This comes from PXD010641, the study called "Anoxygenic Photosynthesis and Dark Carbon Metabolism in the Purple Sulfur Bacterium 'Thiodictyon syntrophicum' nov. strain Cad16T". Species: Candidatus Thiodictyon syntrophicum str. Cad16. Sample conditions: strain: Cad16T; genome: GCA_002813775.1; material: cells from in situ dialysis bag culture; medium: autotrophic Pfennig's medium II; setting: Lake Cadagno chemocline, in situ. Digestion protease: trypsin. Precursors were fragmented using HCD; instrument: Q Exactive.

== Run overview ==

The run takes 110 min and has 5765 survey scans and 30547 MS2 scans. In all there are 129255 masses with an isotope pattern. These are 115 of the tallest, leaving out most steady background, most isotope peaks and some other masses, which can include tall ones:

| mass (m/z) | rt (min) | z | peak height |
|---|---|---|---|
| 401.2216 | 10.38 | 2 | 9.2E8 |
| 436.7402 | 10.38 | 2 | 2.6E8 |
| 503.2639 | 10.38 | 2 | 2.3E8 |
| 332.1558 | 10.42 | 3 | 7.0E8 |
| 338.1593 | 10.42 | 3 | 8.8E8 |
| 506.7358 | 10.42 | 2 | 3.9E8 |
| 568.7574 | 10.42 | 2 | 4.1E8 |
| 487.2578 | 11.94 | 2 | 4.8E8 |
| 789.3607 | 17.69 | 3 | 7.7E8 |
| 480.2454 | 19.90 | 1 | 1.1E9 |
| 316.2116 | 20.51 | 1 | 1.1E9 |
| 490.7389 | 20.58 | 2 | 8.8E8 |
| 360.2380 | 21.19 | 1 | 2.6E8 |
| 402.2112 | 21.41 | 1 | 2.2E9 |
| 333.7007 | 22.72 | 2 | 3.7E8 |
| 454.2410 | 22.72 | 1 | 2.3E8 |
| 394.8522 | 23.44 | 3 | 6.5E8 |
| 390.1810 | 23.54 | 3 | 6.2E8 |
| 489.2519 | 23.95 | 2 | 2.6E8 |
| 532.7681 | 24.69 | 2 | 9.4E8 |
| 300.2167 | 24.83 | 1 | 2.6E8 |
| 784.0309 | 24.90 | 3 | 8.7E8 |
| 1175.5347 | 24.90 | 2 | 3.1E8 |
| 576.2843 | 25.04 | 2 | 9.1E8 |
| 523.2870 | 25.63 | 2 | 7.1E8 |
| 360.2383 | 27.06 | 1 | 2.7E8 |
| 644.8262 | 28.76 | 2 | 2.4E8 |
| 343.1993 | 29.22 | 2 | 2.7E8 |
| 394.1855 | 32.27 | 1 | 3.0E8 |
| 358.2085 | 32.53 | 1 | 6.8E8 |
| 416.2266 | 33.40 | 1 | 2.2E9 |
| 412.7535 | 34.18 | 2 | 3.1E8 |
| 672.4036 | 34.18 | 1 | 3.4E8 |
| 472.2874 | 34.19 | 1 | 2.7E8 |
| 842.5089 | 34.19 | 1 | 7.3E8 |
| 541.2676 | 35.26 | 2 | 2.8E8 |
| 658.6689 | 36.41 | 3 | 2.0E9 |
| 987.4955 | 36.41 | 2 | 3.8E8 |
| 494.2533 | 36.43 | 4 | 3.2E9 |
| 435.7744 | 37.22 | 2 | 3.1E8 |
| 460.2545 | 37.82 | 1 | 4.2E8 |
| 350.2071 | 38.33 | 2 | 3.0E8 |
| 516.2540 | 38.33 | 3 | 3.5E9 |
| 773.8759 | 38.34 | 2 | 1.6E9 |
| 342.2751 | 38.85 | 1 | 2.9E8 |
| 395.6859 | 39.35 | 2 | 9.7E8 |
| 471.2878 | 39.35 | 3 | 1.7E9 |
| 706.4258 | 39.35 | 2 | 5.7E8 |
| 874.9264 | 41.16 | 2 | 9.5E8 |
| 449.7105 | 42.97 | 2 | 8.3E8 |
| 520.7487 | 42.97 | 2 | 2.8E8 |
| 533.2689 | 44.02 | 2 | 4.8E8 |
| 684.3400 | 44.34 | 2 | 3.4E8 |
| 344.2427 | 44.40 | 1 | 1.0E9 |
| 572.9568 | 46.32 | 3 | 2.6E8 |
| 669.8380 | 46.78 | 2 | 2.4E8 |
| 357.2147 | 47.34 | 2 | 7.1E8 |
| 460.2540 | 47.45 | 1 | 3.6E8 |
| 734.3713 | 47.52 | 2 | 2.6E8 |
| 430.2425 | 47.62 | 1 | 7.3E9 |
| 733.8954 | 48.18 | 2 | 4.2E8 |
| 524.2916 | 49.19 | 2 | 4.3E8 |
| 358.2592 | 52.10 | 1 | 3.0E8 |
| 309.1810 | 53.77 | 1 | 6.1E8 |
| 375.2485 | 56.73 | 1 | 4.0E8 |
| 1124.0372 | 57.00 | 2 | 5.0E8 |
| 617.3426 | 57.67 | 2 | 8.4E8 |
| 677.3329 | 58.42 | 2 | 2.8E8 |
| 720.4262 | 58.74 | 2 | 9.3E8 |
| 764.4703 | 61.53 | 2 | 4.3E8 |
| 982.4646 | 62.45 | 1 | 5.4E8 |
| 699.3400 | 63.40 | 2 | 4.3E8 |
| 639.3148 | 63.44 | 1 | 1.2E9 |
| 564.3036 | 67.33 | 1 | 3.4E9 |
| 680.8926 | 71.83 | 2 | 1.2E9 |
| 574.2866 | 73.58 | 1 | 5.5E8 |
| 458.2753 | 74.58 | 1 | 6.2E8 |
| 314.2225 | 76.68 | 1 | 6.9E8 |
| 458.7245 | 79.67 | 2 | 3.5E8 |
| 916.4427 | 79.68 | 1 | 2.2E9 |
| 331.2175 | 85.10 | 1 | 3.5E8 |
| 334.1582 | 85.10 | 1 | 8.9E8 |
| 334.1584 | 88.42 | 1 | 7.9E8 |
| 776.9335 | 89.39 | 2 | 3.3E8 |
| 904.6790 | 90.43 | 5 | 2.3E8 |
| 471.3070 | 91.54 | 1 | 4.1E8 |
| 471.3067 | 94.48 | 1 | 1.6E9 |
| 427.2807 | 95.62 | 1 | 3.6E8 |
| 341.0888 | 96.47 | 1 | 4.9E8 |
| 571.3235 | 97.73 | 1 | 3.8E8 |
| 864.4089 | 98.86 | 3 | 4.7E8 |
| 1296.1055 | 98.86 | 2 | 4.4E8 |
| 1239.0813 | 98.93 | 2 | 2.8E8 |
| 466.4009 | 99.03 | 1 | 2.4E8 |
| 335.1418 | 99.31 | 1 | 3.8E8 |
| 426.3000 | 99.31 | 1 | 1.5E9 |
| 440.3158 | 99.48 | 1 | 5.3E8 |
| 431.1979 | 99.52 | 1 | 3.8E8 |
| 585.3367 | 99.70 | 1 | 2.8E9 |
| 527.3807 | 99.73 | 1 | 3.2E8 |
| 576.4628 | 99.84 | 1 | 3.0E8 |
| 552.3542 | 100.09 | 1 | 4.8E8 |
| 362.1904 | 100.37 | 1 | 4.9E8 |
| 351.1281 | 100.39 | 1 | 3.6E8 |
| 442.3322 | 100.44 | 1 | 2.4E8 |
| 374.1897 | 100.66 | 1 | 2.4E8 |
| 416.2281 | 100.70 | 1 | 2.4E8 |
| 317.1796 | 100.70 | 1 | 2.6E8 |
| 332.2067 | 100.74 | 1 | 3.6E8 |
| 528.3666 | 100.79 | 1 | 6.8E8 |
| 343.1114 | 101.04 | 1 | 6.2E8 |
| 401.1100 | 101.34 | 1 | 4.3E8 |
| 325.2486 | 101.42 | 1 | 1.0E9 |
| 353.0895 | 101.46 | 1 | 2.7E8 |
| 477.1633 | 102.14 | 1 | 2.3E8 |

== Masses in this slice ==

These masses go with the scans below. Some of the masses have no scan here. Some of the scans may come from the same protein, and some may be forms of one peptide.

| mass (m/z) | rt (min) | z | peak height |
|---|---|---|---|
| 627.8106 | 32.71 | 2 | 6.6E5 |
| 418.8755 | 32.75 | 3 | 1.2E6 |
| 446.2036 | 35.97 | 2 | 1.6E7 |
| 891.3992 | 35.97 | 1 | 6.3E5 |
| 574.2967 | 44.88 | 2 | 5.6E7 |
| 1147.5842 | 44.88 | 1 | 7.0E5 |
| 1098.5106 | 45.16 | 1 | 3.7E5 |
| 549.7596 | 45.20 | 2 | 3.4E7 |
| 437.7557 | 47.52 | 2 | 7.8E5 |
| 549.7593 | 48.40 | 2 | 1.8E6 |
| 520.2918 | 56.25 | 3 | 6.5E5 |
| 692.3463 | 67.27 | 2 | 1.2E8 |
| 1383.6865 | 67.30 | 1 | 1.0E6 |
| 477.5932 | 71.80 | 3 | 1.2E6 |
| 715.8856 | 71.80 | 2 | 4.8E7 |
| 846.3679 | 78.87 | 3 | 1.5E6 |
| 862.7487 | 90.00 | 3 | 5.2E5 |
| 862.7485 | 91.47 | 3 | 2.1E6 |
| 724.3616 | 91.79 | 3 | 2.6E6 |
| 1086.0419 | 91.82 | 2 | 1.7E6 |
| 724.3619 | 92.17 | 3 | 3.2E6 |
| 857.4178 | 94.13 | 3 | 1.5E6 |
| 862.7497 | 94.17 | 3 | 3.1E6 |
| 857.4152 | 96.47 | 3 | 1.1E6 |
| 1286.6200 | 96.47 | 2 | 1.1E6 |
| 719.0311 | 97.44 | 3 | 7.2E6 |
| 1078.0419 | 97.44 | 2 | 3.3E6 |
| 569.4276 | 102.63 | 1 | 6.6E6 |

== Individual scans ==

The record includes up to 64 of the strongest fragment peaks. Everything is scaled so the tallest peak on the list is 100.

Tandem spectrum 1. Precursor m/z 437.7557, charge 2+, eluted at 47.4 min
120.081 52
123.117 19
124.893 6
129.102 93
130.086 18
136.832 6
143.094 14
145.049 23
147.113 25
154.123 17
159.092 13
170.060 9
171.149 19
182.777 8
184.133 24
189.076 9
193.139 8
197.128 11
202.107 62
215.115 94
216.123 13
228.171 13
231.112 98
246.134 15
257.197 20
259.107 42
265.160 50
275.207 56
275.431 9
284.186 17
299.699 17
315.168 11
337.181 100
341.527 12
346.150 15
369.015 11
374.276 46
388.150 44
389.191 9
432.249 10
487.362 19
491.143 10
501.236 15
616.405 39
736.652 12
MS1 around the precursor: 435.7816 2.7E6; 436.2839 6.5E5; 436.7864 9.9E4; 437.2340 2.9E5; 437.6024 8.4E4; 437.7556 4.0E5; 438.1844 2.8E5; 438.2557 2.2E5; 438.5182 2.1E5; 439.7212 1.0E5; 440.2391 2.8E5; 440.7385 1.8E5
Peak annotations: y1 at 147.113; y2 at 275.207; y3 at 374.276; y4 at 487.362; y5 at 616.405; b2 at 259.107; b3 at 388.150; b4 at 501.236; y1-H2O at 129.102; y1-NH3 at 130.086; y2-H2O at 257.197; y5-H2O^2 at 299.699; a2 at 231.112; imm F at 120.081
Candidate: [Gln->pyro-Glu]-QFELVKK
Conf.: 99%
Not ruled out: n/a
From: Pyruvate, phosphate dikinase (THSYN_04510, A0A2K8U4G1, Candidatus Thiodictyon)

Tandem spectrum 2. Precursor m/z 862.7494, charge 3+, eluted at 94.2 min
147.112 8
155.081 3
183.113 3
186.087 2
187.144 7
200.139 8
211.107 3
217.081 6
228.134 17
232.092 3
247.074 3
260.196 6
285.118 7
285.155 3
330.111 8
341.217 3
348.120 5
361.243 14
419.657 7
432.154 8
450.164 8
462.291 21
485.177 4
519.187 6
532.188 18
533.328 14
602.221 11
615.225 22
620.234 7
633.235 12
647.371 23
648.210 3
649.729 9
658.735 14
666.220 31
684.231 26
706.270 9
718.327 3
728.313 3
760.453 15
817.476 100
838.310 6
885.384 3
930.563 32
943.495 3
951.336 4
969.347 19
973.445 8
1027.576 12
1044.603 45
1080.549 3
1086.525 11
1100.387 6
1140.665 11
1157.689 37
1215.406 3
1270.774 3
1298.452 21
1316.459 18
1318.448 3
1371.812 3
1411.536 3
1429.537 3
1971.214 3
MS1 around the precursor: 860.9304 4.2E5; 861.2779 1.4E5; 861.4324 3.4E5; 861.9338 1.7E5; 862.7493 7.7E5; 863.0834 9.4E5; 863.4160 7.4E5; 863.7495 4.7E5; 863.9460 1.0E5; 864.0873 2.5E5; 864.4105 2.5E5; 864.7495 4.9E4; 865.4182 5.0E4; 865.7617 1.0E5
Peak annotations: y1 at 147.112; y2 at 260.196; y3 at 361.243; y4 at 462.291; y5 at 533.328; y6 at 647.371; y7 at 760.453; y8 at 817.476; y9 at 930.563; y10 at 1044.603; y11 at 1157.689; y12 at 1270.774; y13 at 1371.812; b3 at 232.092; b5 at 450.164; b7 at 684.231; b9 at 838.310; b10 at 969.347; b11 at 1100.387; b12 at 1215.406; b13 at 1316.459; b14 at 1429.537; y10-NH3 at 1027.576; y11-NH3 at 1140.665; y18-NH3^2 at 943.495; b4-H2O at 285.118; b5-H2O at 432.154; b6-H2O at 519.187; b7-CH4SO at 620.234; b7-H2O at 666.220; b10-H2O at 951.336; b13-H2O at 1298.452; b14-H2O at 1411.536; int PG at 155.081; int NA at 186.087; int LN-CO at 200.139; int DT at 217.081; int LN at 228.134; int MD at 247.074; int NLG at 285.155; int MDT-H2O at 330.111; int ILN at 341.217; int MDT at 348.120; int PGMMD at 532.188; int PGMMDT at 633.235
Candidate: SGSAM[Oxidation]SM[Oxidation]PGMMDTILNLGLNATTLK
Conf.: 99%
Not ruled out: n/a
From: Pyruvate, phosphate dikinase (THSYN_04510, A0A2K8U4G1, Candidatus Thiodictyon)

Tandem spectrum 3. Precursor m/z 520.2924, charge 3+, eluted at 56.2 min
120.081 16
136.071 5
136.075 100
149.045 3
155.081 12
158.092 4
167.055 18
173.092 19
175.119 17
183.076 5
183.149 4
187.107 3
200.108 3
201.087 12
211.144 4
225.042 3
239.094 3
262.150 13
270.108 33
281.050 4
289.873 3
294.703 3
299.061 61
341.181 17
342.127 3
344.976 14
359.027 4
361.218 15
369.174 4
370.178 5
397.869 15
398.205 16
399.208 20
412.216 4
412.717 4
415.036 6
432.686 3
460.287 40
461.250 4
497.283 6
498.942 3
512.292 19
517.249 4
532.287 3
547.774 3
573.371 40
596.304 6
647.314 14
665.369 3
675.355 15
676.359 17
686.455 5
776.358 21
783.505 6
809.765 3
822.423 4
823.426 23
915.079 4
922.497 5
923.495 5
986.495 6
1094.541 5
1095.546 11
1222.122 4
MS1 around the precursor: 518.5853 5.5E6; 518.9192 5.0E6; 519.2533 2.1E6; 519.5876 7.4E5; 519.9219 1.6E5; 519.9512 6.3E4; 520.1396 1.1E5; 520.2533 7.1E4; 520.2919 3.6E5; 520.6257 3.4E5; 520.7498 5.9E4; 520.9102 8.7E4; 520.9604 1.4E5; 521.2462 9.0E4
Peak annotations: y1 at 175.119; y3 at 361.218; y4 at 460.287; y5 at 573.371; y6 at 686.455; y7 at 783.505; b5 at 461.250; b6 at 532.287; b7 at 647.314; b8 at 776.358; b10 at 986.495; y1-NH3 at 158.092; int DEP at 342.127; imm F at 120.081
Candidate: KGFGAADEPLLVSVR
Conf.: 99%
Not ruled out: n/a
From: Pyruvate, phosphate dikinase (THSYN_04510, A0A2K8U4G1, Candidatus Thiodictyon)

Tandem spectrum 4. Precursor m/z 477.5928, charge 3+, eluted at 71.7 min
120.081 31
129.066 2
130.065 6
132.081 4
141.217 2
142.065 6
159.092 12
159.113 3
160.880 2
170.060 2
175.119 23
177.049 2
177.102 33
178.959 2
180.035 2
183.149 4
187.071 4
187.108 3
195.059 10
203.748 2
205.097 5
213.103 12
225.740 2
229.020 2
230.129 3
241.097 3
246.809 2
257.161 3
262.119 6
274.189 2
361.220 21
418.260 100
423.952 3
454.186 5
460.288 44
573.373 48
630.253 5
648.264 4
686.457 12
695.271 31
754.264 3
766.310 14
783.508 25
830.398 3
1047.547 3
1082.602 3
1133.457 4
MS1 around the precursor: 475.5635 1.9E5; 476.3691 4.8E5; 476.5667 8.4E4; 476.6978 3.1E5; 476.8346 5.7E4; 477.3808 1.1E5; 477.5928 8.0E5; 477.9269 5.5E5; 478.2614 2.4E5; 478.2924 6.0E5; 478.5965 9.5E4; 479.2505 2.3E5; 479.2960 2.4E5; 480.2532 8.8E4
Against scan 3, the neutral mass is about 128.10 Da lighter. The peaks in common include that scan's y1, y3, y4, y5, y6 and y7. Shifted by that mass: scan 3's b8 to 648.264 (b7 here).
Peak annotations: y1 at 175.119; y2 at 274.189; y3 at 361.220; y4 at 460.288; y5 at 573.373; y6 at 686.457; y7 at 783.508; b2 at 205.097; b3 at 262.119; b7 at 648.264; y2-NH3 at 257.161; b7-H2O at 630.253; a2 at 177.102; int GA at 129.066; int VS-CO at 159.113; int AD at 187.071; int VS at 187.108; imm F at 120.081
Candidate: GFGAADEPLLVSVR
Conf.: 99%
Not ruled out: n/a
From: Pyruvate, phosphate dikinase (THSYN_04510, A0A2K8U4G1, Candidatus Thiodictyon)

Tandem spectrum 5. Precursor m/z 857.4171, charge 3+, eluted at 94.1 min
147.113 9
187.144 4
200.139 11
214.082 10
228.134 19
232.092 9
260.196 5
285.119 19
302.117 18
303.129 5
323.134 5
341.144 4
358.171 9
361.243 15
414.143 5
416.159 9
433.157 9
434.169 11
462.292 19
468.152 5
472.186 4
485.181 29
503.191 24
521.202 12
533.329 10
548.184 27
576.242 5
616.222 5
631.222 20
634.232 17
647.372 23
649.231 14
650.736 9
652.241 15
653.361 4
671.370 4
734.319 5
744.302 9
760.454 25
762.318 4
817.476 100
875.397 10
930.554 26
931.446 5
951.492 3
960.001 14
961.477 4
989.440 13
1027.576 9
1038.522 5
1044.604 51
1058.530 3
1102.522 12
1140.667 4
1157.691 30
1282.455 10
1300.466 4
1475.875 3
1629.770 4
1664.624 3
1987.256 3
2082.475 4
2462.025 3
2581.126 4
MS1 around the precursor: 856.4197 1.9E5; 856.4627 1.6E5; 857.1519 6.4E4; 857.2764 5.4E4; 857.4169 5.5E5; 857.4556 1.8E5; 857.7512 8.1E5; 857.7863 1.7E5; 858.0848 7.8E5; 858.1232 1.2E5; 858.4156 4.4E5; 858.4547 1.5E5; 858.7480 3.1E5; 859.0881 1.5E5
Compared with scan 2, this peptide measures about 16.00 Da lighter. Recurring here: scan 2's y4, y5, y6, y7, y8, y9, y10 and y11. Moved by the same mass: that scan's b5 to 434.169, b13 to 1300.466.
Peak annotations: y1 at 147.113; y2 at 260.196; y3 at 361.243; y4 at 462.292; y5 at 533.329; y6 at 647.372; y7 at 760.454; y8 at 817.476; y9 at 930.554; y10 at 1044.604; y11 at 1157.691; y18^2 at 960.001; b3 at 232.092; b4 at 303.129; b5 at 434.169; b6 at 521.202; b7 at 652.241; b13 at 1300.466; y10-NH3 at 1027.576; y11-NH3 at 1140.667; y18-NH3^2 at 951.492; b3-H2O at 214.082; b4-H2O at 285.119; b5-H2O at 416.159; b6-H2O at 503.191; b7-H2O at 634.232; b13-H2O at 1282.455; int LN-CO at 200.139; int LN at 228.134; int PGMM[Oxidation] at 433.157; int PGMM[Oxidation]D at 548.184; int PGMM[Oxidation]DT at 649.231
Candidate: SGSAMSMPGMM[Oxidation]DTILNLGLNATTLK
Conf.: 50%
Not ruled out: SGSAMSMPGM[Oxidation]MDTILNLGLNATTLK (45%)
The peaks do not settle the modification site.
From: Pyruvate, phosphate dikinase (THSYN_04510, A0A2K8U4G1, Candidatus Thiodictyon)

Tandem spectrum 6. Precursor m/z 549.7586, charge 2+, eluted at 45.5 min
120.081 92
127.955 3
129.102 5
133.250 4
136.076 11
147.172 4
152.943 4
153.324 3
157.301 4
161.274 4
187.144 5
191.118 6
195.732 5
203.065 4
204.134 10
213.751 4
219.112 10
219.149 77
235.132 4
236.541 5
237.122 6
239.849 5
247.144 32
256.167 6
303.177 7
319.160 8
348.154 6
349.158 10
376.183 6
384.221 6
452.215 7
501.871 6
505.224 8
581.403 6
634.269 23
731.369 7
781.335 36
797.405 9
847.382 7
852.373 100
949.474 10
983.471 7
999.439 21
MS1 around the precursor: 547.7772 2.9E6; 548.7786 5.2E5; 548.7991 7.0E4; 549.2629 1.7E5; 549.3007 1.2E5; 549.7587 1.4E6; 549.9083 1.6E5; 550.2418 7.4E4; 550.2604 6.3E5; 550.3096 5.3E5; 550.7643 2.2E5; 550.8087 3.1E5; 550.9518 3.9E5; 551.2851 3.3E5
Peak annotations: y2 at 204.134; y3 at 319.160; y4 at 376.183; y5 at 505.224; y6 at 634.269; y7 at 781.335; y8 at 852.373; y9 at 999.439; b2 at 247.144; y1-H2O at 129.102; a2 at 219.149; int FA-CO at 191.118; int FA at 219.112; int AFE at 348.154; imm F at 120.081
Candidate: VFAFEEGDGK
Conf.: 99%
Not ruled out: n/a
From: Pyruvate, phosphate dikinase (THSYN_04510, A0A2K8U4G1, Candidatus Thiodictyon)

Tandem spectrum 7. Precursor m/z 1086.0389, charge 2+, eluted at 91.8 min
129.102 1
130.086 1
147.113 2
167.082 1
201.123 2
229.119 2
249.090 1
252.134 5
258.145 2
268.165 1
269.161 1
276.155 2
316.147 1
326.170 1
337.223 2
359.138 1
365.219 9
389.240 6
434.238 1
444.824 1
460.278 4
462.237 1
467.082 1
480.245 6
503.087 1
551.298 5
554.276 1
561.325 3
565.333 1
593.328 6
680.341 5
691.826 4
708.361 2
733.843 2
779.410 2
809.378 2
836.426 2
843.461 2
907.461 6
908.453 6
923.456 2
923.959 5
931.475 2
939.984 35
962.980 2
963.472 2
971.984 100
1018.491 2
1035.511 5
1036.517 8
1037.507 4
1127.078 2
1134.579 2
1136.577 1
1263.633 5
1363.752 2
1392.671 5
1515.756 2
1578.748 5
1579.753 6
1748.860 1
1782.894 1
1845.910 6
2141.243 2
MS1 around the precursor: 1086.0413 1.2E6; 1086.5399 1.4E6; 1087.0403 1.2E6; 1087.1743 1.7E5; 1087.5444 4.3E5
Peak annotations: y1 at 147.113; y2 at 276.155; y3 at 389.240; y4 at 460.278; y5 at 561.325; y6 at 708.361; y7 at 836.426; y8 at 907.461; y9 at 1035.511; y10 at 1134.579; y11 at 1263.633; y12 at 1392.671; y13 at 1578.748; y15 at 1748.860; y16 at 1845.910; y16^2 at 923.456; y17^2 at 971.984; b2 at 229.119; b3 at 326.170; b5 at 480.245; b6 at 593.328; b7 at 779.410; b8 at 908.453; y1-H2O at 129.102; y1-NH3 at 130.086; y2-H2O at 258.145; y8-CH4SO at 843.461; y9-NH3 at 1018.491; y17-CH4SO^2 at 939.984; y17-H2O^2 at 962.980; y17-NH3^2 at 963.472; b5-H2O at 462.237; a2 at 201.123; a6 at 565.333; int M[Oxidation]T at 249.090; int PPG at 252.134; int PGL at 268.165; int LPPG at 365.219; int PPGLW at 551.298; int PPGLWE at 680.341; y13 M+1 at 1579.753
Candidate: DLPPGLWEEVQAQM[Oxidation]TALEK
Conf.: 99%
Not ruled out: n/a
From: Pyruvate, phosphate dikinase (THSYN_04510, A0A2K8U4G1, Candidatus Thiodictyon)

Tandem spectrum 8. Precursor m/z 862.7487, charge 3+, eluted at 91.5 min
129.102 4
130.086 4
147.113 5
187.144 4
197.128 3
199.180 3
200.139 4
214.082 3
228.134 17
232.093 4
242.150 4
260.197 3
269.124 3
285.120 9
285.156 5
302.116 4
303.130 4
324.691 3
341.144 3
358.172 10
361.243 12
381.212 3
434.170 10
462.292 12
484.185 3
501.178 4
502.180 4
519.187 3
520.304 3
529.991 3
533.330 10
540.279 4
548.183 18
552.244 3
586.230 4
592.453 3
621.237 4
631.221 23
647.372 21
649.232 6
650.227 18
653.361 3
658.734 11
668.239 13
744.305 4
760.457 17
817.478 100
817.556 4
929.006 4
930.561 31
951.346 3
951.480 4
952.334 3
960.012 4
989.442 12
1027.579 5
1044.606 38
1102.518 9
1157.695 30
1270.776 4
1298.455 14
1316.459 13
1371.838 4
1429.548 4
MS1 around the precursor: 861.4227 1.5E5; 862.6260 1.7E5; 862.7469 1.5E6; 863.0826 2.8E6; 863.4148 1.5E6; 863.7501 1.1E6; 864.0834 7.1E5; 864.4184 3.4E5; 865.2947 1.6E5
Peak annotations: y1 at 147.113; y2 at 260.197; y3 at 361.243; y4 at 462.292; y5 at 533.330; y6 at 647.372; y7 at 760.457; y8 at 817.478; y9 at 930.561; y10 at 1044.606; y11 at 1157.695; y12 at 1270.776; y18^2 at 960.012; b3 at 232.093; b4 at 303.130; b5 at 434.170; b7 at 668.239; b13 at 1316.459; b14 at 1429.548; y1-H2O at 129.102; y1-NH3 at 130.086; y10-NH3 at 1027.579; b3-H2O at 214.082; b4-H2O at 285.120; b7-H2O at 650.227; b10-H2O at 951.346; b13-H2O at 1298.455; int LN-CO at 200.139; int LN at 228.134; int NLG at 285.156; int M[Oxidation]PG at 302.116; int PGM[Oxidation]MD at 548.183; int PGM[Oxidation]MDT at 649.232
Candidate: SGSAMSM[Oxidation]PGM[Oxidation]MDTILNLGLNATTLK
Conf.: 40%
Not ruled out: SGSAM[Oxidation]SMPGM[Oxidation]MDTILNLGLNATTLK (35%); SGSAMSM[Oxidation]PGMM[Oxidation]DTILNLGLNATTLK (10%); SGSAM[Oxidation]SMPGMM[Oxidation]DTILNLGLNATTLK (10%)
The peaks do not settle the modification site.
From: Pyruvate, phosphate dikinase (THSYN_04510, A0A2K8U4G1, Candidatus Thiodictyon)

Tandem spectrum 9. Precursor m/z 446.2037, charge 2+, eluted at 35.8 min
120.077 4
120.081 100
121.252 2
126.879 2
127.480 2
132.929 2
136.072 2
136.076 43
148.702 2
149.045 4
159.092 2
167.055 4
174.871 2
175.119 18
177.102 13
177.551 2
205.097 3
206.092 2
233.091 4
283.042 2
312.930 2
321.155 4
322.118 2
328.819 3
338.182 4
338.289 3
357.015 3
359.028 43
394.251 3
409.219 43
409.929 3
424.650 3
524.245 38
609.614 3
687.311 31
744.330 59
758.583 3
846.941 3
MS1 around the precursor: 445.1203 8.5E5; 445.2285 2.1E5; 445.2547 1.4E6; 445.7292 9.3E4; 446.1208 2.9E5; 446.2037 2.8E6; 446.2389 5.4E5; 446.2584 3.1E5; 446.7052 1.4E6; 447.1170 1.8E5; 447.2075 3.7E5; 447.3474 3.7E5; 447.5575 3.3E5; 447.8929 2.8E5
Peak annotations: y1 at 175.119; y2 at 338.182; y3 at 409.219; y4 at 524.245; y5 at 687.311; y6 at 744.330; b2 at 205.097; y2-NH3 at 321.155; a2 at 177.102; imm F at 120.081; imm Y at 136.076
Candidate: FGYDAYR
Conf.: 99%
Not ruled out: n/a
From: Pyruvate, phosphate dikinase (THSYN_04510, A0A2K8U4G1, Candidatus Thiodictyon)

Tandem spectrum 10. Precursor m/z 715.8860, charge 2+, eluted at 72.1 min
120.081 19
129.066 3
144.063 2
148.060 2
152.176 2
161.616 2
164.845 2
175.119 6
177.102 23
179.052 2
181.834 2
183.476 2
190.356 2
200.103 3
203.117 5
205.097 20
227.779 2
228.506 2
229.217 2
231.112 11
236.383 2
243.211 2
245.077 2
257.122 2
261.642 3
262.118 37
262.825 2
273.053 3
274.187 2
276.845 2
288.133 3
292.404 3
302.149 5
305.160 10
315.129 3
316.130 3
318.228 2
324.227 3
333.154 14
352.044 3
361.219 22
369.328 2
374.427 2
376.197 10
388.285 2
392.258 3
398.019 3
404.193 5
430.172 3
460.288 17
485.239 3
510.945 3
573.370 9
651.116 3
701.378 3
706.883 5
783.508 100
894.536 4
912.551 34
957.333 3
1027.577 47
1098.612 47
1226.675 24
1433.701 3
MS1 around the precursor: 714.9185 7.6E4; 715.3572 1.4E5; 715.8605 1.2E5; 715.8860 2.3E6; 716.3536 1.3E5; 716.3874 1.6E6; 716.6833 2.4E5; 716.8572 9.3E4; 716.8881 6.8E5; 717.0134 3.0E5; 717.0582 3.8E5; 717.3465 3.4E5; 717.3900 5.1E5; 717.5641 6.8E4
Same neutral mass as scan 4, in a different charge state and at about the same time. The peaks in common include that scan's b2, b3, y1, y2, y3, y4, y5 and y7.
Peak annotations: y1 at 175.119; y2 at 274.187; y3 at 361.219; y4 at 460.288; y5 at 573.370; y7 at 783.508; y7^2 at 392.258; y8 at 912.551; y9 at 1027.577; y10 at 1098.612; y12 at 1226.675; b2 at 205.097; b3 at 262.118; b4 at 333.154; b5 at 404.193; y8-H2O at 894.536; a2 at 177.102; a4 at 305.160; a5 at 376.197; p-H2O^2 at 706.883; int GA at 129.066; int GAA at 200.103; int DE at 245.077; int GAAD at 315.129; int PLL at 324.227; imm F at 120.081
Candidate: GFGAADEPLLVSVR
Conf.: 99%
Not ruled out: n/a
From: Pyruvate, phosphate dikinase (THSYN_04510, A0A2K8U4G1, Candidatus Thiodictyon)

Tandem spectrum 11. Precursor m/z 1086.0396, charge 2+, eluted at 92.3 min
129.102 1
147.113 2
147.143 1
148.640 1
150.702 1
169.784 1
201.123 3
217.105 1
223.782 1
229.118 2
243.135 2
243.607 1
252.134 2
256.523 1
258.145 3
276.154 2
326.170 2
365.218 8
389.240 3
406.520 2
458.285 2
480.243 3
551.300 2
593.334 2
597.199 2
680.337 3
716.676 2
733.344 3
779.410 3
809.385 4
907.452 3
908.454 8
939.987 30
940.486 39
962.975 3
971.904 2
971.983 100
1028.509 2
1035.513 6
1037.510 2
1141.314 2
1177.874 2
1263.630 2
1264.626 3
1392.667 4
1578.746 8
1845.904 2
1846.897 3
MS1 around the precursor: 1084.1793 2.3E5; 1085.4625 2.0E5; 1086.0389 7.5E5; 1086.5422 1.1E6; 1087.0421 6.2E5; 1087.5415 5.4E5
Same precursor as scan 7. Recurring here: that scan's y3, y8, y9, y11, y12, y13, y16 and y17^2.
Peak annotations: y1 at 147.113; y2 at 276.154; y3 at 389.240; y8 at 907.452; y9 at 1035.513; y11 at 1263.630; y12 at 1392.667; y13 at 1578.746; y16 at 1845.904; y17^2 at 971.983; y18^2 at 1028.509; b2 at 229.118; b3 at 326.170; b5 at 480.243; b6 at 593.334; b7 at 779.410; b8 at 908.454; b9 at 1037.510; b11 at 1264.626; y1-H2O at 129.102; y2-H2O at 258.145; y17-CH4SO^2 at 939.987; y17-H2O^2 at 962.975; a2 at 201.123; int LE at 243.135; int PPG at 252.134; int LPPG at 365.218; int PPGLW at 551.300; int PPGLWE at 680.337; y17-CH4SO^2 M+1 at 940.486; y16 M+1 at 1846.897
Candidate: DLPPGLWEEVQAQM[Oxidation]TALEK
Conf.: 99%
Not ruled out: n/a
From: Pyruvate, phosphate dikinase (THSYN_04510, A0A2K8U4G1, Candidatus Thiodictyon)

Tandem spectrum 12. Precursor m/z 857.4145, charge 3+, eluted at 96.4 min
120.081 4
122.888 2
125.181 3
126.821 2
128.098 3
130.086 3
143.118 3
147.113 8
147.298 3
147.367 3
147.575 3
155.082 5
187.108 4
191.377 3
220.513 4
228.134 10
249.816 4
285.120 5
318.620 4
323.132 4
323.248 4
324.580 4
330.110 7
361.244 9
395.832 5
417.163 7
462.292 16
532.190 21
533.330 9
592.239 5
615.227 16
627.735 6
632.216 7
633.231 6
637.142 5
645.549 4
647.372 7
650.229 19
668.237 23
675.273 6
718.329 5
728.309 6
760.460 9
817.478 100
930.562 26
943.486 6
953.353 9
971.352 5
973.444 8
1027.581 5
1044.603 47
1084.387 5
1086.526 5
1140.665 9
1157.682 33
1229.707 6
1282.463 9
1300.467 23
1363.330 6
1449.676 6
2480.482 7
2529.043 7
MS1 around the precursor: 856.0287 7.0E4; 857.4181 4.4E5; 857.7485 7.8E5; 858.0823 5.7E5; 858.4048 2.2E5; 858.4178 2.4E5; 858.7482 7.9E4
Peak annotations: y1 at 147.113; y3 at 361.244; y4 at 462.292; y5 at 533.330; y6 at 647.372; y7 at 760.460; y8 at 817.478; y9 at 930.562; y10 at 1044.603; y11 at 1157.682; b7 at 668.237; b10 at 953.353; b11 at 1084.387; b13 at 1300.467; y1-NH3 at 130.086; y10-NH3 at 1027.581; y11-NH3 at 1140.665; y18-NH3^2 at 943.486; b4-H2O at 285.120; b7-H2O at 650.229; b13-H2O at 1282.463; int PG at 155.082; int LN at 228.134; int PGMM at 417.163; int PGMMD at 532.190
Candidate: SGSAMSM[Oxidation]PGMMDTILNLGLNATTLK
Conf.: 50%
Not ruled out: SGSAM[Oxidation]SMPGMMDTILNLGLNATTLK (50%)
The peaks do not settle the modification site.
From: Pyruvate, phosphate dikinase (THSYN_04510, A0A2K8U4G1, Candidatus Thiodictyon)

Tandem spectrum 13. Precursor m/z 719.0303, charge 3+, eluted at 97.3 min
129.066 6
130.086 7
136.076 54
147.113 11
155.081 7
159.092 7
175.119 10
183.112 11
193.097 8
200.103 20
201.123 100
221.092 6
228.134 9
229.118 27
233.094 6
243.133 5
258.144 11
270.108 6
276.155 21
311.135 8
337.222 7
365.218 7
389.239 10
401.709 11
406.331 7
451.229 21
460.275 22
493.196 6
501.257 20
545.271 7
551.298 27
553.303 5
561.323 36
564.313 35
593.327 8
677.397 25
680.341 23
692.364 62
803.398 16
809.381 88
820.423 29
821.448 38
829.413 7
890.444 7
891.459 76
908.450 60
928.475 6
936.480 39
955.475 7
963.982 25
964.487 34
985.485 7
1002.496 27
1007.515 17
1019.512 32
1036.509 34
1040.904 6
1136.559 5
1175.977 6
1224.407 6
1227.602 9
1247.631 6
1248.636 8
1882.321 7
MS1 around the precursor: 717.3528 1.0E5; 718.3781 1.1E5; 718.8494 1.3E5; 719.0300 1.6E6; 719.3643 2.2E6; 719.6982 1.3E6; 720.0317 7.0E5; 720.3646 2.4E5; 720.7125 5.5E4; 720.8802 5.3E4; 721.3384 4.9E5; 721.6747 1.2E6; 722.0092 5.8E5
Against scan 7, the neutral mass is about 15.99 Da lighter. The peaks in common include that scan's b2, b6, b8, y1, y2, y3, y4 and y5. Moved by the same mass: that scan's y6 to 692.364, y7 to 820.423, y8 to 891.459, y9 to 1019.512, y11 to 1247.631.
Peak annotations: y1 at 147.113; y2 at 276.155; y3 at 389.239; y4 at 460.275; y5 at 561.323; y6 at 692.364; y7 at 820.423; y8 at 891.459; y9 at 1019.512; y11 at 1247.631; y17^2 at 963.982; b2 at 229.118; b6 at 593.327; b8 at 908.450; b10 at 1136.559; y1-NH3 at 130.086; y2-H2O at 258.144; y7-NH3 at 803.398; y7-H2O^2 at 401.709; y9-NH3 at 1002.496; y9-H2O^2 at 501.257; y14-H2O^2 at 829.413; y17-NH3^2 at 955.475; b8-H2O at 890.444; a2 at 201.123; int PG at 155.081; int QA at 200.103; int VQ at 228.134; int MT at 233.094; int LE at 243.133; int LPPG at 365.218; int PPGLW at 551.298; int PPGLWE at 680.341; imm W at 159.092; y17^2 M+1 at 964.487; y11 M+1 at 1248.636
Candidate: DLPPGLWEEVQAQMTALEK
Conf.: 99%
Not ruled out: n/a
From: Pyruvate, phosphate dikinase (THSYN_04510, A0A2K8U4G1, Candidatus Thiodictyon)

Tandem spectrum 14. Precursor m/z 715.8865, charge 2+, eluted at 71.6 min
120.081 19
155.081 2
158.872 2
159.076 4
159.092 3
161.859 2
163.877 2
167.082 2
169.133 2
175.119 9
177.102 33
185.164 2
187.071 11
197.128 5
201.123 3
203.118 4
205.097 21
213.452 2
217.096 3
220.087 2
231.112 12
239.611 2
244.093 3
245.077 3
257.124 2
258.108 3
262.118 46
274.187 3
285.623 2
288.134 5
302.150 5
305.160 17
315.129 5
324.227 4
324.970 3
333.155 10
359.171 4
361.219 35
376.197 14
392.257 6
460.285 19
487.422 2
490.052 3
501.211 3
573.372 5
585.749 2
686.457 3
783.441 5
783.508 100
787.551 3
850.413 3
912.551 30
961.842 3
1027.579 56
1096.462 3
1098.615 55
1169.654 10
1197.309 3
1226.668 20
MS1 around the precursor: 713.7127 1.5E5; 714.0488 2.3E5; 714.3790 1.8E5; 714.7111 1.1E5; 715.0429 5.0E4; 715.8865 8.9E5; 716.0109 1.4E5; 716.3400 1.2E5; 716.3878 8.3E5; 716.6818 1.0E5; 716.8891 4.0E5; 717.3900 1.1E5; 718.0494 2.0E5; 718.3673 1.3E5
The same precursor as scan 10. The peaks in common include scan 10's y4, y5, y7, y7^2, y8, y9, y10 and y12.
Peak annotations: y1 at 175.119; y2 at 274.187; y3 at 361.219; y4 at 460.285; y5 at 573.372; y6 at 686.457; y7 at 783.508; y7^2 at 392.257; y8 at 912.551; y9 at 1027.579; y10 at 1098.615; y11 at 1169.654; y12 at 1226.668; b2 at 205.097; b3 at 262.118; b4 at 333.155; b6-H2O at 501.211; a2 at 177.102; a4 at 305.160; int AD-CO at 159.076; int AD at 187.071; int DE at 245.077; int AAD at 258.108; int GAAD at 315.129; int PLL at 324.227; imm F at 120.081
Candidate: GFGAADEPLLVSVR
Conf.: 99%
Not ruled out: n/a
From: Pyruvate, phosphate dikinase (THSYN_04510, A0A2K8U4G1, Candidatus Thiodictyon)

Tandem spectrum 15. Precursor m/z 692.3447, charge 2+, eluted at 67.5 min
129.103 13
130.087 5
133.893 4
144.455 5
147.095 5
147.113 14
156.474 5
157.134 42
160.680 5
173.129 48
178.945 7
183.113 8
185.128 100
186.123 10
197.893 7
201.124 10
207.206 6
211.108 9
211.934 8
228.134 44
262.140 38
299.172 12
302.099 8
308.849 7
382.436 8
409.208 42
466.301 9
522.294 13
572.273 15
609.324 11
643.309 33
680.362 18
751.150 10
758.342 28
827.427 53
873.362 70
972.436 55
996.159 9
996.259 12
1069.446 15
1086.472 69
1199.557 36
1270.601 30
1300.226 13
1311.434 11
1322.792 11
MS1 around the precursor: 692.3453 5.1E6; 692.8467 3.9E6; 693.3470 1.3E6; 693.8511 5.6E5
Peak annotations: y1 at 147.113; y2 at 262.140; y3 at 409.208; y4 at 572.273; y5 at 643.309; y6 at 758.342; y7 at 873.362; y8 at 972.436; y9 at 1086.472; y10 at 1199.557; y11 at 1270.601; b2 at 185.128; y1-H2O at 129.103; y1-NH3 at 130.087; y9-NH3 at 1069.446; b6-NH3 at 609.324; a2 at 157.134; int LN at 228.134; int ALN at 299.172; int DDA at 302.099
Candidate: IALNVDDAYFDK
Conf.: 99%
Not ruled out: n/a
From: Pyruvate, phosphate dikinase (THSYN_04510, A0A2K8U4G1, Candidatus Thiodictyon)

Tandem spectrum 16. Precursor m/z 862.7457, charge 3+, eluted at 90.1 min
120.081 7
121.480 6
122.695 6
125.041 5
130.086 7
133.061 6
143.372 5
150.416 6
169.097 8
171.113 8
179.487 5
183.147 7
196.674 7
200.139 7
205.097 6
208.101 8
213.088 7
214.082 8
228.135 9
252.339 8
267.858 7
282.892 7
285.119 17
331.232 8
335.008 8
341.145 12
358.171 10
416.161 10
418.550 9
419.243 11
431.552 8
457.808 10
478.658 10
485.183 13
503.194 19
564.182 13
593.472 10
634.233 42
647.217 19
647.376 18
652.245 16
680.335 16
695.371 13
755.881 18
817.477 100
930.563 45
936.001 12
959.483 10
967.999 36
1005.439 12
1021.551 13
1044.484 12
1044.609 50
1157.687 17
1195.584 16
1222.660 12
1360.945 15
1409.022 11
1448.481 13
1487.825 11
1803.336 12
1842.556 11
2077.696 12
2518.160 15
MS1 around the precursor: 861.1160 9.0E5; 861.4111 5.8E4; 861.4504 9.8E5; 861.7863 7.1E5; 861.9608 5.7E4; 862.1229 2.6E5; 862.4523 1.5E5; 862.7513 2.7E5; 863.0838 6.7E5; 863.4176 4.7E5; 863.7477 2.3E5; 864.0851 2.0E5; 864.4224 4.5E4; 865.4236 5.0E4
Same precursor as scan 2, but 4 min earlier. A modification may sit on another residue here, which would move the fragments between the two sites. Recurring here: that scan's y6, y8, y9, y10 and y11.
Peak annotations: y6 at 647.376; y8 at 817.477; y9 at 930.563; y10 at 1044.609; y11 at 1157.687; y18^2 at 967.999; b7 at 652.245; y1-NH3 at 130.086; y18-CH4SO^2 at 936.001; y18-NH3^2 at 959.483; b3-H2O at 214.082; b4-H2O at 285.119; b5-H2O at 416.161; b6-H2O at 503.194; b7-H2O at 634.233; int LG at 171.113; int LN-CO at 200.139; int LN at 228.135; int PGM[Oxidation]M[Oxidation]D at 564.182
Candidate: SGSAMSMPGM[Oxidation]M[Oxidation]DTILNLGLNATTLK
Conf.: 90%
Not ruled out: n/a
From: Pyruvate, phosphate dikinase (THSYN_04510, A0A2K8U4G1, Candidatus Thiodictyon)

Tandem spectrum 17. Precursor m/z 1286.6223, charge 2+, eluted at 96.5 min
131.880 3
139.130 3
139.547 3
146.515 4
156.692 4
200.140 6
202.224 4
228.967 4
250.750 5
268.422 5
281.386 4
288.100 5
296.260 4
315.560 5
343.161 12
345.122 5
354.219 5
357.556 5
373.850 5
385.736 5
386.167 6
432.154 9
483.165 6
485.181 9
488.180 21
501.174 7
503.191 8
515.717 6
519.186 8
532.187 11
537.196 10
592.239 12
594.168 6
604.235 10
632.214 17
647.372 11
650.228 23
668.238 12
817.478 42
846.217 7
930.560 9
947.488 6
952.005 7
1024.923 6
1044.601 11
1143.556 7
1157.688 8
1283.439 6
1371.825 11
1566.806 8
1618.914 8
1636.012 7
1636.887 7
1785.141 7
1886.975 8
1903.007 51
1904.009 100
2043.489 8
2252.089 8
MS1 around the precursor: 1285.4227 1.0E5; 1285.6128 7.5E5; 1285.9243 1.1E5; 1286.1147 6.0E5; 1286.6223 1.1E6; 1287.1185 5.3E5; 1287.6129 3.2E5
Peak annotations: y6 at 647.372; y8 at 817.478; y9 at 930.560; y10 at 1044.601; y11 at 1157.688; y13 at 1371.825; y18 at 1903.007; y18^2 at 952.005; b6 at 537.196; b7 at 668.238; b5-CH4SO at 386.167; b5-H2O at 432.154; b6-H2O at 519.186; b7-CH4SO at 604.235; b7-H2O at 650.228; int PGMMD at 532.187; y18 M+1 at 1904.009
Candidate: SGSAM[Oxidation]SMPGMMDTILNLGLNATTLK picked at isotope +2
Conf.: 90%
Not ruled out: n/a
From: Pyruvate, phosphate dikinase (THSYN_04510, A0A2K8U4G1, Candidatus Thiodictyon)

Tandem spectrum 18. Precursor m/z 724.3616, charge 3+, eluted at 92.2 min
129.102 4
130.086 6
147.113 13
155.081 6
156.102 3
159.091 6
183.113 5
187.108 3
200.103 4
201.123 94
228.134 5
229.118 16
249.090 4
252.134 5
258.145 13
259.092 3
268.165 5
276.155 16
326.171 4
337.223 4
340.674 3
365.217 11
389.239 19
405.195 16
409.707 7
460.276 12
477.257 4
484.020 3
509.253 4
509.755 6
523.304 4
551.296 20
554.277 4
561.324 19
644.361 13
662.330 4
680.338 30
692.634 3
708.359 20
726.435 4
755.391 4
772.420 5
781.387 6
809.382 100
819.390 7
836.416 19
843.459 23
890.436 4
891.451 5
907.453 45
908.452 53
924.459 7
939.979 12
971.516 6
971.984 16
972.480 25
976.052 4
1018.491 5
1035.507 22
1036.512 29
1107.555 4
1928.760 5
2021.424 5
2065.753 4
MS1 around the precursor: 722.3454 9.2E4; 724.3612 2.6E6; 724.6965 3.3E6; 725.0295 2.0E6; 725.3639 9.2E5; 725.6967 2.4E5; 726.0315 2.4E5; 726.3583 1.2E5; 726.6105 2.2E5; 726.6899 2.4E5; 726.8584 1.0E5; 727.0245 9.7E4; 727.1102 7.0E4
The same neutral mass as scan 7, in a different charge state and at about the same time. Recurring here: scan 7's y3, y4, y5, y6, y7, y8, y9 and y17^2.
Peak annotations: y1 at 147.113; y2 at 276.155; y3 at 389.239; y4 at 460.276; y5 at 561.324; y6 at 708.359; y7 at 836.416; y8 at 907.453; y9 at 1035.507; y17^2 at 971.984; b2 at 229.118; b3 at 326.171; b8 at 908.452; y1-H2O at 129.102; y1-NH3 at 130.086; y2-H2O at 258.145; y6-CH4SO at 644.361; y7-CH4SO at 772.420; y7-NH3 at 819.390; y7-H2O^2 at 409.707; y8-CH4SO at 843.459; y9-CH4SO at 971.516; y9-NH3 at 1018.491; y9-H2O^2 at 509.253; y17-CH4SO^2 at 939.979; b8-H2O at 890.436; a2 at 201.123; int PG at 155.081; int QA at 200.103; int VQ at 228.134; int M[Oxidation]T at 249.090; int PPG at 252.134; int EE at 259.092; int PGL at 268.165; int LPPG at 365.217; int PPGLW at 551.296; int PPGLWE at 680.338; imm W at 159.091; y17^2 M+1 at 972.480; y9 M+1 at 1036.512
Candidate: DLPPGLWEEVQAQM[Oxidation]TALEK
Conf.: 99%
Not ruled out: n/a
From: Pyruvate, phosphate dikinase (THSYN_04510, A0A2K8U4G1, Candidatus Thiodictyon)

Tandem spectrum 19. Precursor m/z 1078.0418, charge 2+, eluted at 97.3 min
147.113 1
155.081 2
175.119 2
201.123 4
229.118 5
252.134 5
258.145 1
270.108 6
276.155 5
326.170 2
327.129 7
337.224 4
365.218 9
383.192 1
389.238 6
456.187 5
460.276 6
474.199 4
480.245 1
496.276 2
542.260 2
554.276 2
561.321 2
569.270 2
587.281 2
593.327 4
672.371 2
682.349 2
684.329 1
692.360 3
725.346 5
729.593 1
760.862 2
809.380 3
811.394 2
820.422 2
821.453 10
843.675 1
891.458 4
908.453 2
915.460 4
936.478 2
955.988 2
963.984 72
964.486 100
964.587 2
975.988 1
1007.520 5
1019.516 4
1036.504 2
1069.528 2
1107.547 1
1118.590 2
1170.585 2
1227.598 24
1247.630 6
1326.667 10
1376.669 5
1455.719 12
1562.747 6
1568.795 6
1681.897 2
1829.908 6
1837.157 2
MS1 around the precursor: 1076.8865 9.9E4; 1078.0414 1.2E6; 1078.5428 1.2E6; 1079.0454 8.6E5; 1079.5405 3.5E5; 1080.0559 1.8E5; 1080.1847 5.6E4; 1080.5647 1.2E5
The same neutral mass as scan 13, at another charge and at about the same time. The peaks in common include scan 13's y4, y5, y6, y7, y8, y9, y11 and y17^2.
Peak annotations: y1 at 147.113; y2 at 276.155; y3 at 389.238; y4 at 460.276; y5 at 561.321; y6 at 692.360; y7 at 820.422; y8 at 891.458; y9 at 1019.516; y10 at 1118.590; y11 at 1247.630; y12 at 1376.669; y13 at 1562.747; y16 at 1829.908; y16^2 at 915.460; y17^2 at 963.984; b2 at 229.118; b3 at 326.170; b5 at 480.245; b6 at 593.327; b8 at 908.453; y2-H2O at 258.145; a2 at 201.123; p-NH3^2 at 1069.528; int PPG at 252.134; int LPPG at 365.218; y17^2 M+1 at 964.486
Candidate: DLPPGLWEEVQAQMTALEK
Conf.: 99%
Not ruled out: n/a
From: Pyruvate, phosphate dikinase (THSYN_04510, A0A2K8U4G1, Candidatus Thiodictyon)

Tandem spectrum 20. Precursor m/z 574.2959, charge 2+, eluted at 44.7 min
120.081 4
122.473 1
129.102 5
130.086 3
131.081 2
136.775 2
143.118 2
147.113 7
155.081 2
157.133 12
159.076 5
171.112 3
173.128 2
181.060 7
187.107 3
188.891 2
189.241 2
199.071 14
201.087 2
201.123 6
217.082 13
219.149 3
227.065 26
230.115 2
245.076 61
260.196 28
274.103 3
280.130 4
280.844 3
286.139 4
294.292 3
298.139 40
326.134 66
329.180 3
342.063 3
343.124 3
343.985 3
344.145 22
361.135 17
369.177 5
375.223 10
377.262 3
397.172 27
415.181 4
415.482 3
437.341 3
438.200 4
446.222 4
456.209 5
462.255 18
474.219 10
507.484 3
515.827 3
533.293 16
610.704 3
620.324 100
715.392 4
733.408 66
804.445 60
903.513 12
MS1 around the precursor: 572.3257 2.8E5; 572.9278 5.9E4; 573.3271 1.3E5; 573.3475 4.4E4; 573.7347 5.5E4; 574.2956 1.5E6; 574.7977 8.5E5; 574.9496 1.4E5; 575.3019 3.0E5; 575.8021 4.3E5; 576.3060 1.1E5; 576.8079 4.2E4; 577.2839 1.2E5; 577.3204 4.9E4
Peak annotations: y1 at 147.113; y2 at 260.196; y3 at 375.223; y4 at 462.255; y5 at 533.293; y6 at 620.324; y7 at 733.408; y8 at 804.445; y9 at 903.513; b2 at 245.076; b3 at 344.145; b4 at 415.181; y1-H2O at 129.102; y1-NH3 at 130.086; y7-H2O at 715.392; b2-H2O at 227.065; b3-H2O at 326.134; b4-H2O at 397.172; a2 at 217.082; int SA-CO at 131.081; int VA-CO at 143.118; int SA at 159.076; int VA at 171.112; int LS-CO at 173.128; int LS at 201.123; int ASD at 274.103; int DVA at 286.139; int SASD at 361.135
Candidate: EDVALSASDLK
Conf.: 99%
Not ruled out: n/a
From: Pyruvate, phosphate dikinase (THSYN_04510, A0A2K8U4G1, Candidatus Thiodictyon)

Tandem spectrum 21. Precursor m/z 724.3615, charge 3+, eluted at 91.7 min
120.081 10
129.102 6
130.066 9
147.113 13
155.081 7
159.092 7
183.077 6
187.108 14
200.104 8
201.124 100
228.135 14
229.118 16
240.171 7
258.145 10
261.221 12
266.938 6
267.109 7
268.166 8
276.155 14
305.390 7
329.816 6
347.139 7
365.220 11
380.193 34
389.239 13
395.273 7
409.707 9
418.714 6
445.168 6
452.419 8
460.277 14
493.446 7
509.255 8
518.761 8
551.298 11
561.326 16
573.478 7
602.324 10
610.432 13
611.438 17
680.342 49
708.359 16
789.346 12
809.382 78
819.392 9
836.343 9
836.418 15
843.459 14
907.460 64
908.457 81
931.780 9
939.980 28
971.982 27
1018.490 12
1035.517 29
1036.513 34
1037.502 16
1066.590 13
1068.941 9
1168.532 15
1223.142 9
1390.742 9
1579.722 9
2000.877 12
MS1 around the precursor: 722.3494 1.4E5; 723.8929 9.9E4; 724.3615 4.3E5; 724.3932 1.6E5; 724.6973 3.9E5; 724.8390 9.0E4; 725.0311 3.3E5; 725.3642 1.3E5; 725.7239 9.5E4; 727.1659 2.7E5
The same precursor as scan 18. The peaks in common include scan 18's y3, y4, y5, y6, y7, y8, y9 and y17^2.
Peak annotations: y1 at 147.113; y2 at 276.155; y3 at 389.239; y4 at 460.277; y5 at 561.326; y6 at 708.359; y7 at 836.418; y7^2 at 418.714; y8 at 907.460; y9 at 1035.517; y17^2 at 971.982; b2 at 229.118; b8 at 908.457; b9 at 1037.502; y1-H2O at 129.102; y2-H2O at 258.145; y2-NH3^2 at 130.066; y7-NH3 at 819.392; y7-H2O^2 at 409.707; y8-CH4SO at 843.459; y9-NH3 at 1018.490; y9-H2O^2 at 509.255; y17-CH4SO^2 at 939.980; a2 at 201.124; int PG at 155.081; int QA at 200.104; int VQ at 228.135; int PGL at 268.166; int AQM[Oxidation] at 347.139; int LPPG at 365.220; int PPGLW at 551.298; int PPGLWE at 680.342; imm W at 159.092; y9 M+1 at 1036.513
Candidate: DLPPGLWEEVQAQM[Oxidation]TALEK
Conf.: 99%
Not ruled out: n/a
From: Pyruvate, phosphate dikinase (THSYN_04510, A0A2K8U4G1, Candidatus Thiodictyon)

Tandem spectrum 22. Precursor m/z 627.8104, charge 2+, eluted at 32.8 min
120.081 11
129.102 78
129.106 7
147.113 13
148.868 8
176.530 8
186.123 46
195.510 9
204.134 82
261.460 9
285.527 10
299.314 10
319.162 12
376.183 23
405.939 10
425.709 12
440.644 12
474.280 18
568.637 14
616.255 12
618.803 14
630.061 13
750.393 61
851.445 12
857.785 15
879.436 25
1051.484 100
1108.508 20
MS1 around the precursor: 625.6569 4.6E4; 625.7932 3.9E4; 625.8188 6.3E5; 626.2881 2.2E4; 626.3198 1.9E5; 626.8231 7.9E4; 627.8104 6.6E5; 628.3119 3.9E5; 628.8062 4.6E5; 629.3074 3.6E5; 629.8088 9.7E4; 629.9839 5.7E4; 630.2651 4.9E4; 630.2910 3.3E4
Relative to scan 6, this peptide measures about 156.10 Da heavier. The peaks in common include scan 6's y2, y3 and y4.
Peak annotations: y1 at 147.113; y2 at 204.134; y3 at 319.162; y4 at 376.183; b4 at 474.280; b6 at 750.393; b7 at 879.436; b9 at 1051.484; b10 at 1108.508; y1-H2O at 129.102; y2-H2O at 186.123; y6-H2O at 616.255; a7 at 851.445; p-H2O^2 at 618.803; imm F at 120.081
Candidate: RVFAFEEGDGK
Conf.: 99%
Not ruled out: n/a
From: Pyruvate, phosphate dikinase (THSYN_04510, A0A2K8U4G1, Candidatus Thiodictyon)

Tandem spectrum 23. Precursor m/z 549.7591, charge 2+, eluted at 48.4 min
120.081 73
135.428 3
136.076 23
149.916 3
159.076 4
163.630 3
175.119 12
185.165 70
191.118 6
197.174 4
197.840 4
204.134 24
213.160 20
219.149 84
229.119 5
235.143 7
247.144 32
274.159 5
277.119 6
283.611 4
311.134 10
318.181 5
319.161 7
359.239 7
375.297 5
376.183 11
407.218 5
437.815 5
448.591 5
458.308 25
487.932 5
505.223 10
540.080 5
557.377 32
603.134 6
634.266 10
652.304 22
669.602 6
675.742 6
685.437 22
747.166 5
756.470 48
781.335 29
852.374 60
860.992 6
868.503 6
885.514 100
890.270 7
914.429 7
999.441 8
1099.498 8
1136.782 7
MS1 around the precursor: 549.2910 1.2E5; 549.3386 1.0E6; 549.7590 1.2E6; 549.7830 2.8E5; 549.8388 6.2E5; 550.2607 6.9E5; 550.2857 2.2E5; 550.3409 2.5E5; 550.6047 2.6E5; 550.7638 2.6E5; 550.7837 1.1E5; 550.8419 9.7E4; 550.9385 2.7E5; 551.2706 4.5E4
Same precursor as scan 6, but 3 min later. The peaks in common include scan 6's y2, y3, y4, y5, y6, y7, y8 and y9.
Peak annotations: y2 at 204.134; y3 at 319.161; y4 at 376.183; y5 at 505.223; y6 at 634.266; y7 at 781.335; y8 at 852.374; y9 at 999.441; b2 at 247.144; b3 at 318.181; a2 at 219.149; imm F at 120.081
Candidate: VFAFEEGDGK
Conf.: 99%
Not ruled out: n/a
From: Pyruvate, phosphate dikinase (THSYN_04510, A0A2K8U4G1, Candidatus Thiodictyon)
Likely co-fragmented peptide: LVEAQVVLAR (2+), giving y1 at 175.119; b2 at 213.160; y3 at 359.239; y4 at 458.308; y5 at 557.377; y6 at 685.437; y7 at 756.470; y8 at 885.514

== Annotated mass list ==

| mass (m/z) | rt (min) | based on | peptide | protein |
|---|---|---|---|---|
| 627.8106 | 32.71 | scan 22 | RVFAFEEGDGK | Pyruvate, phosphate dikinase (A0A2K8U4G1) |
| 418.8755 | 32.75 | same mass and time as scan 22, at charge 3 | RVFAFEEGDGK | Pyruvate, phosphate dikinase (A0A2K8U4G1) |
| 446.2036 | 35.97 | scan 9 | FGYDAYR | Pyruvate, phosphate dikinase (A0A2K8U4G1) |
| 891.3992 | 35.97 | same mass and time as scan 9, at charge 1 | FGYDAYR | Pyruvate, phosphate dikinase (A0A2K8U4G1) |
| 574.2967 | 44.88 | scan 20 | EDVALSASDLK | Pyruvate, phosphate dikinase (A0A2K8U4G1) |
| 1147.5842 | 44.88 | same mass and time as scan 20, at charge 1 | EDVALSASDLK | Pyruvate, phosphate dikinase (A0A2K8U4G1) |
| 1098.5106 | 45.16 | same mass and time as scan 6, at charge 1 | VFAFEEGDGK | Pyruvate, phosphate dikinase (A0A2K8U4G1) |
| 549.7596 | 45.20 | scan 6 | VFAFEEGDGK | Pyruvate, phosphate dikinase (A0A2K8U4G1) |
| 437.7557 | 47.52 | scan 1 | [Gln->pyro-Glu]-QFELVKK | Pyruvate, phosphate dikinase (A0A2K8U4G1) |
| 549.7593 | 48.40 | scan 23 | VFAFEEGDGK | Pyruvate, phosphate dikinase (A0A2K8U4G1) |
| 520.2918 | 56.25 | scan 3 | KGFGAADEPLLVSVR | Pyruvate, phosphate dikinase (A0A2K8U4G1) |
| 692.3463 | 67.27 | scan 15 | IALNVDDAYFDK | Pyruvate, phosphate dikinase (A0A2K8U4G1) |
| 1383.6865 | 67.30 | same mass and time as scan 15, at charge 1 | IALNVDDAYFDK | Pyruvate, phosphate dikinase (A0A2K8U4G1) |
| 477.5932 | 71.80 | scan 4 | GFGAADEPLLVSVR | Pyruvate, phosphate dikinase (A0A2K8U4G1) |
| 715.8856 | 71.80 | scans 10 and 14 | GFGAADEPLLVSVR | Pyruvate, phosphate dikinase (A0A2K8U4G1) |
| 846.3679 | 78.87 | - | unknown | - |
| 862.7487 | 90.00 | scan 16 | SGSAMSMPGM[Oxidation]M[Oxidation]DTILNLGLNATTLK | Pyruvate, phosphate dikinase (A0A2K8U4G1) |
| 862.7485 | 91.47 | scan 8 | SGSAMSM[Oxidation]PGM[Oxidation]MDTILNLGLNATTLK (site uncertain) | Pyruvate, phosphate dikinase (A0A2K8U4G1) |
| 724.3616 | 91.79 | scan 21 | DLPPGLWEEVQAQM[Oxidation]TALEK | Pyruvate, phosphate dikinase (A0A2K8U4G1) |
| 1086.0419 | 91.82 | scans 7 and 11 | DLPPGLWEEVQAQM[Oxidation]TALEK | Pyruvate, phosphate dikinase (A0A2K8U4G1) |
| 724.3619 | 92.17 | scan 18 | DLPPGLWEEVQAQM[Oxidation]TALEK | Pyruvate, phosphate dikinase (A0A2K8U4G1) |
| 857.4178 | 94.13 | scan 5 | SGSAMSMPGMM[Oxidation]DTILNLGLNATTLK (site uncertain) | Pyruvate, phosphate dikinase (A0A2K8U4G1) |
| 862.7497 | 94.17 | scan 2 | SGSAM[Oxidation]SM[Oxidation]PGMMDTILNLGLNATTLK | Pyruvate, phosphate dikinase (A0A2K8U4G1) |
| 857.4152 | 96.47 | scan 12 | SGSAMSM[Oxidation]PGMMDTILNLGLNATTLK (site uncertain) | Pyruvate, phosphate dikinase (A0A2K8U4G1) |
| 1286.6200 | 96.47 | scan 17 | SGSAM[Oxidation]SMPGMMDTILNLGLNATTLK picked at isotope +2 | Pyruvate, phosphate dikinase (A0A2K8U4G1) |
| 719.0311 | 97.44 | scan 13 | DLPPGLWEEVQAQMTALEK | Pyruvate, phosphate dikinase (A0A2K8U4G1) |
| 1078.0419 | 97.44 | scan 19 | DLPPGLWEEVQAQMTALEK | Pyruvate, phosphate dikinase (A0A2K8U4G1) |
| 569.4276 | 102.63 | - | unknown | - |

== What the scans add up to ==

- Scans 1, 2, 3, 4, 5, 6, 7, 8, 9, 10, 11, 12, 13, 14, 15, 16, 17, 18, 19, 20, 21, 22 and 23: 10 peptides of Pyruvate, phosphate dikinase (THSYN_04510, A0A2K8U4G1, Candidatus Thiodictyon). These scans cover residues 8-18, 61-79, 83-122, 133-139, 148-166 and 172-182 of its 925 residues.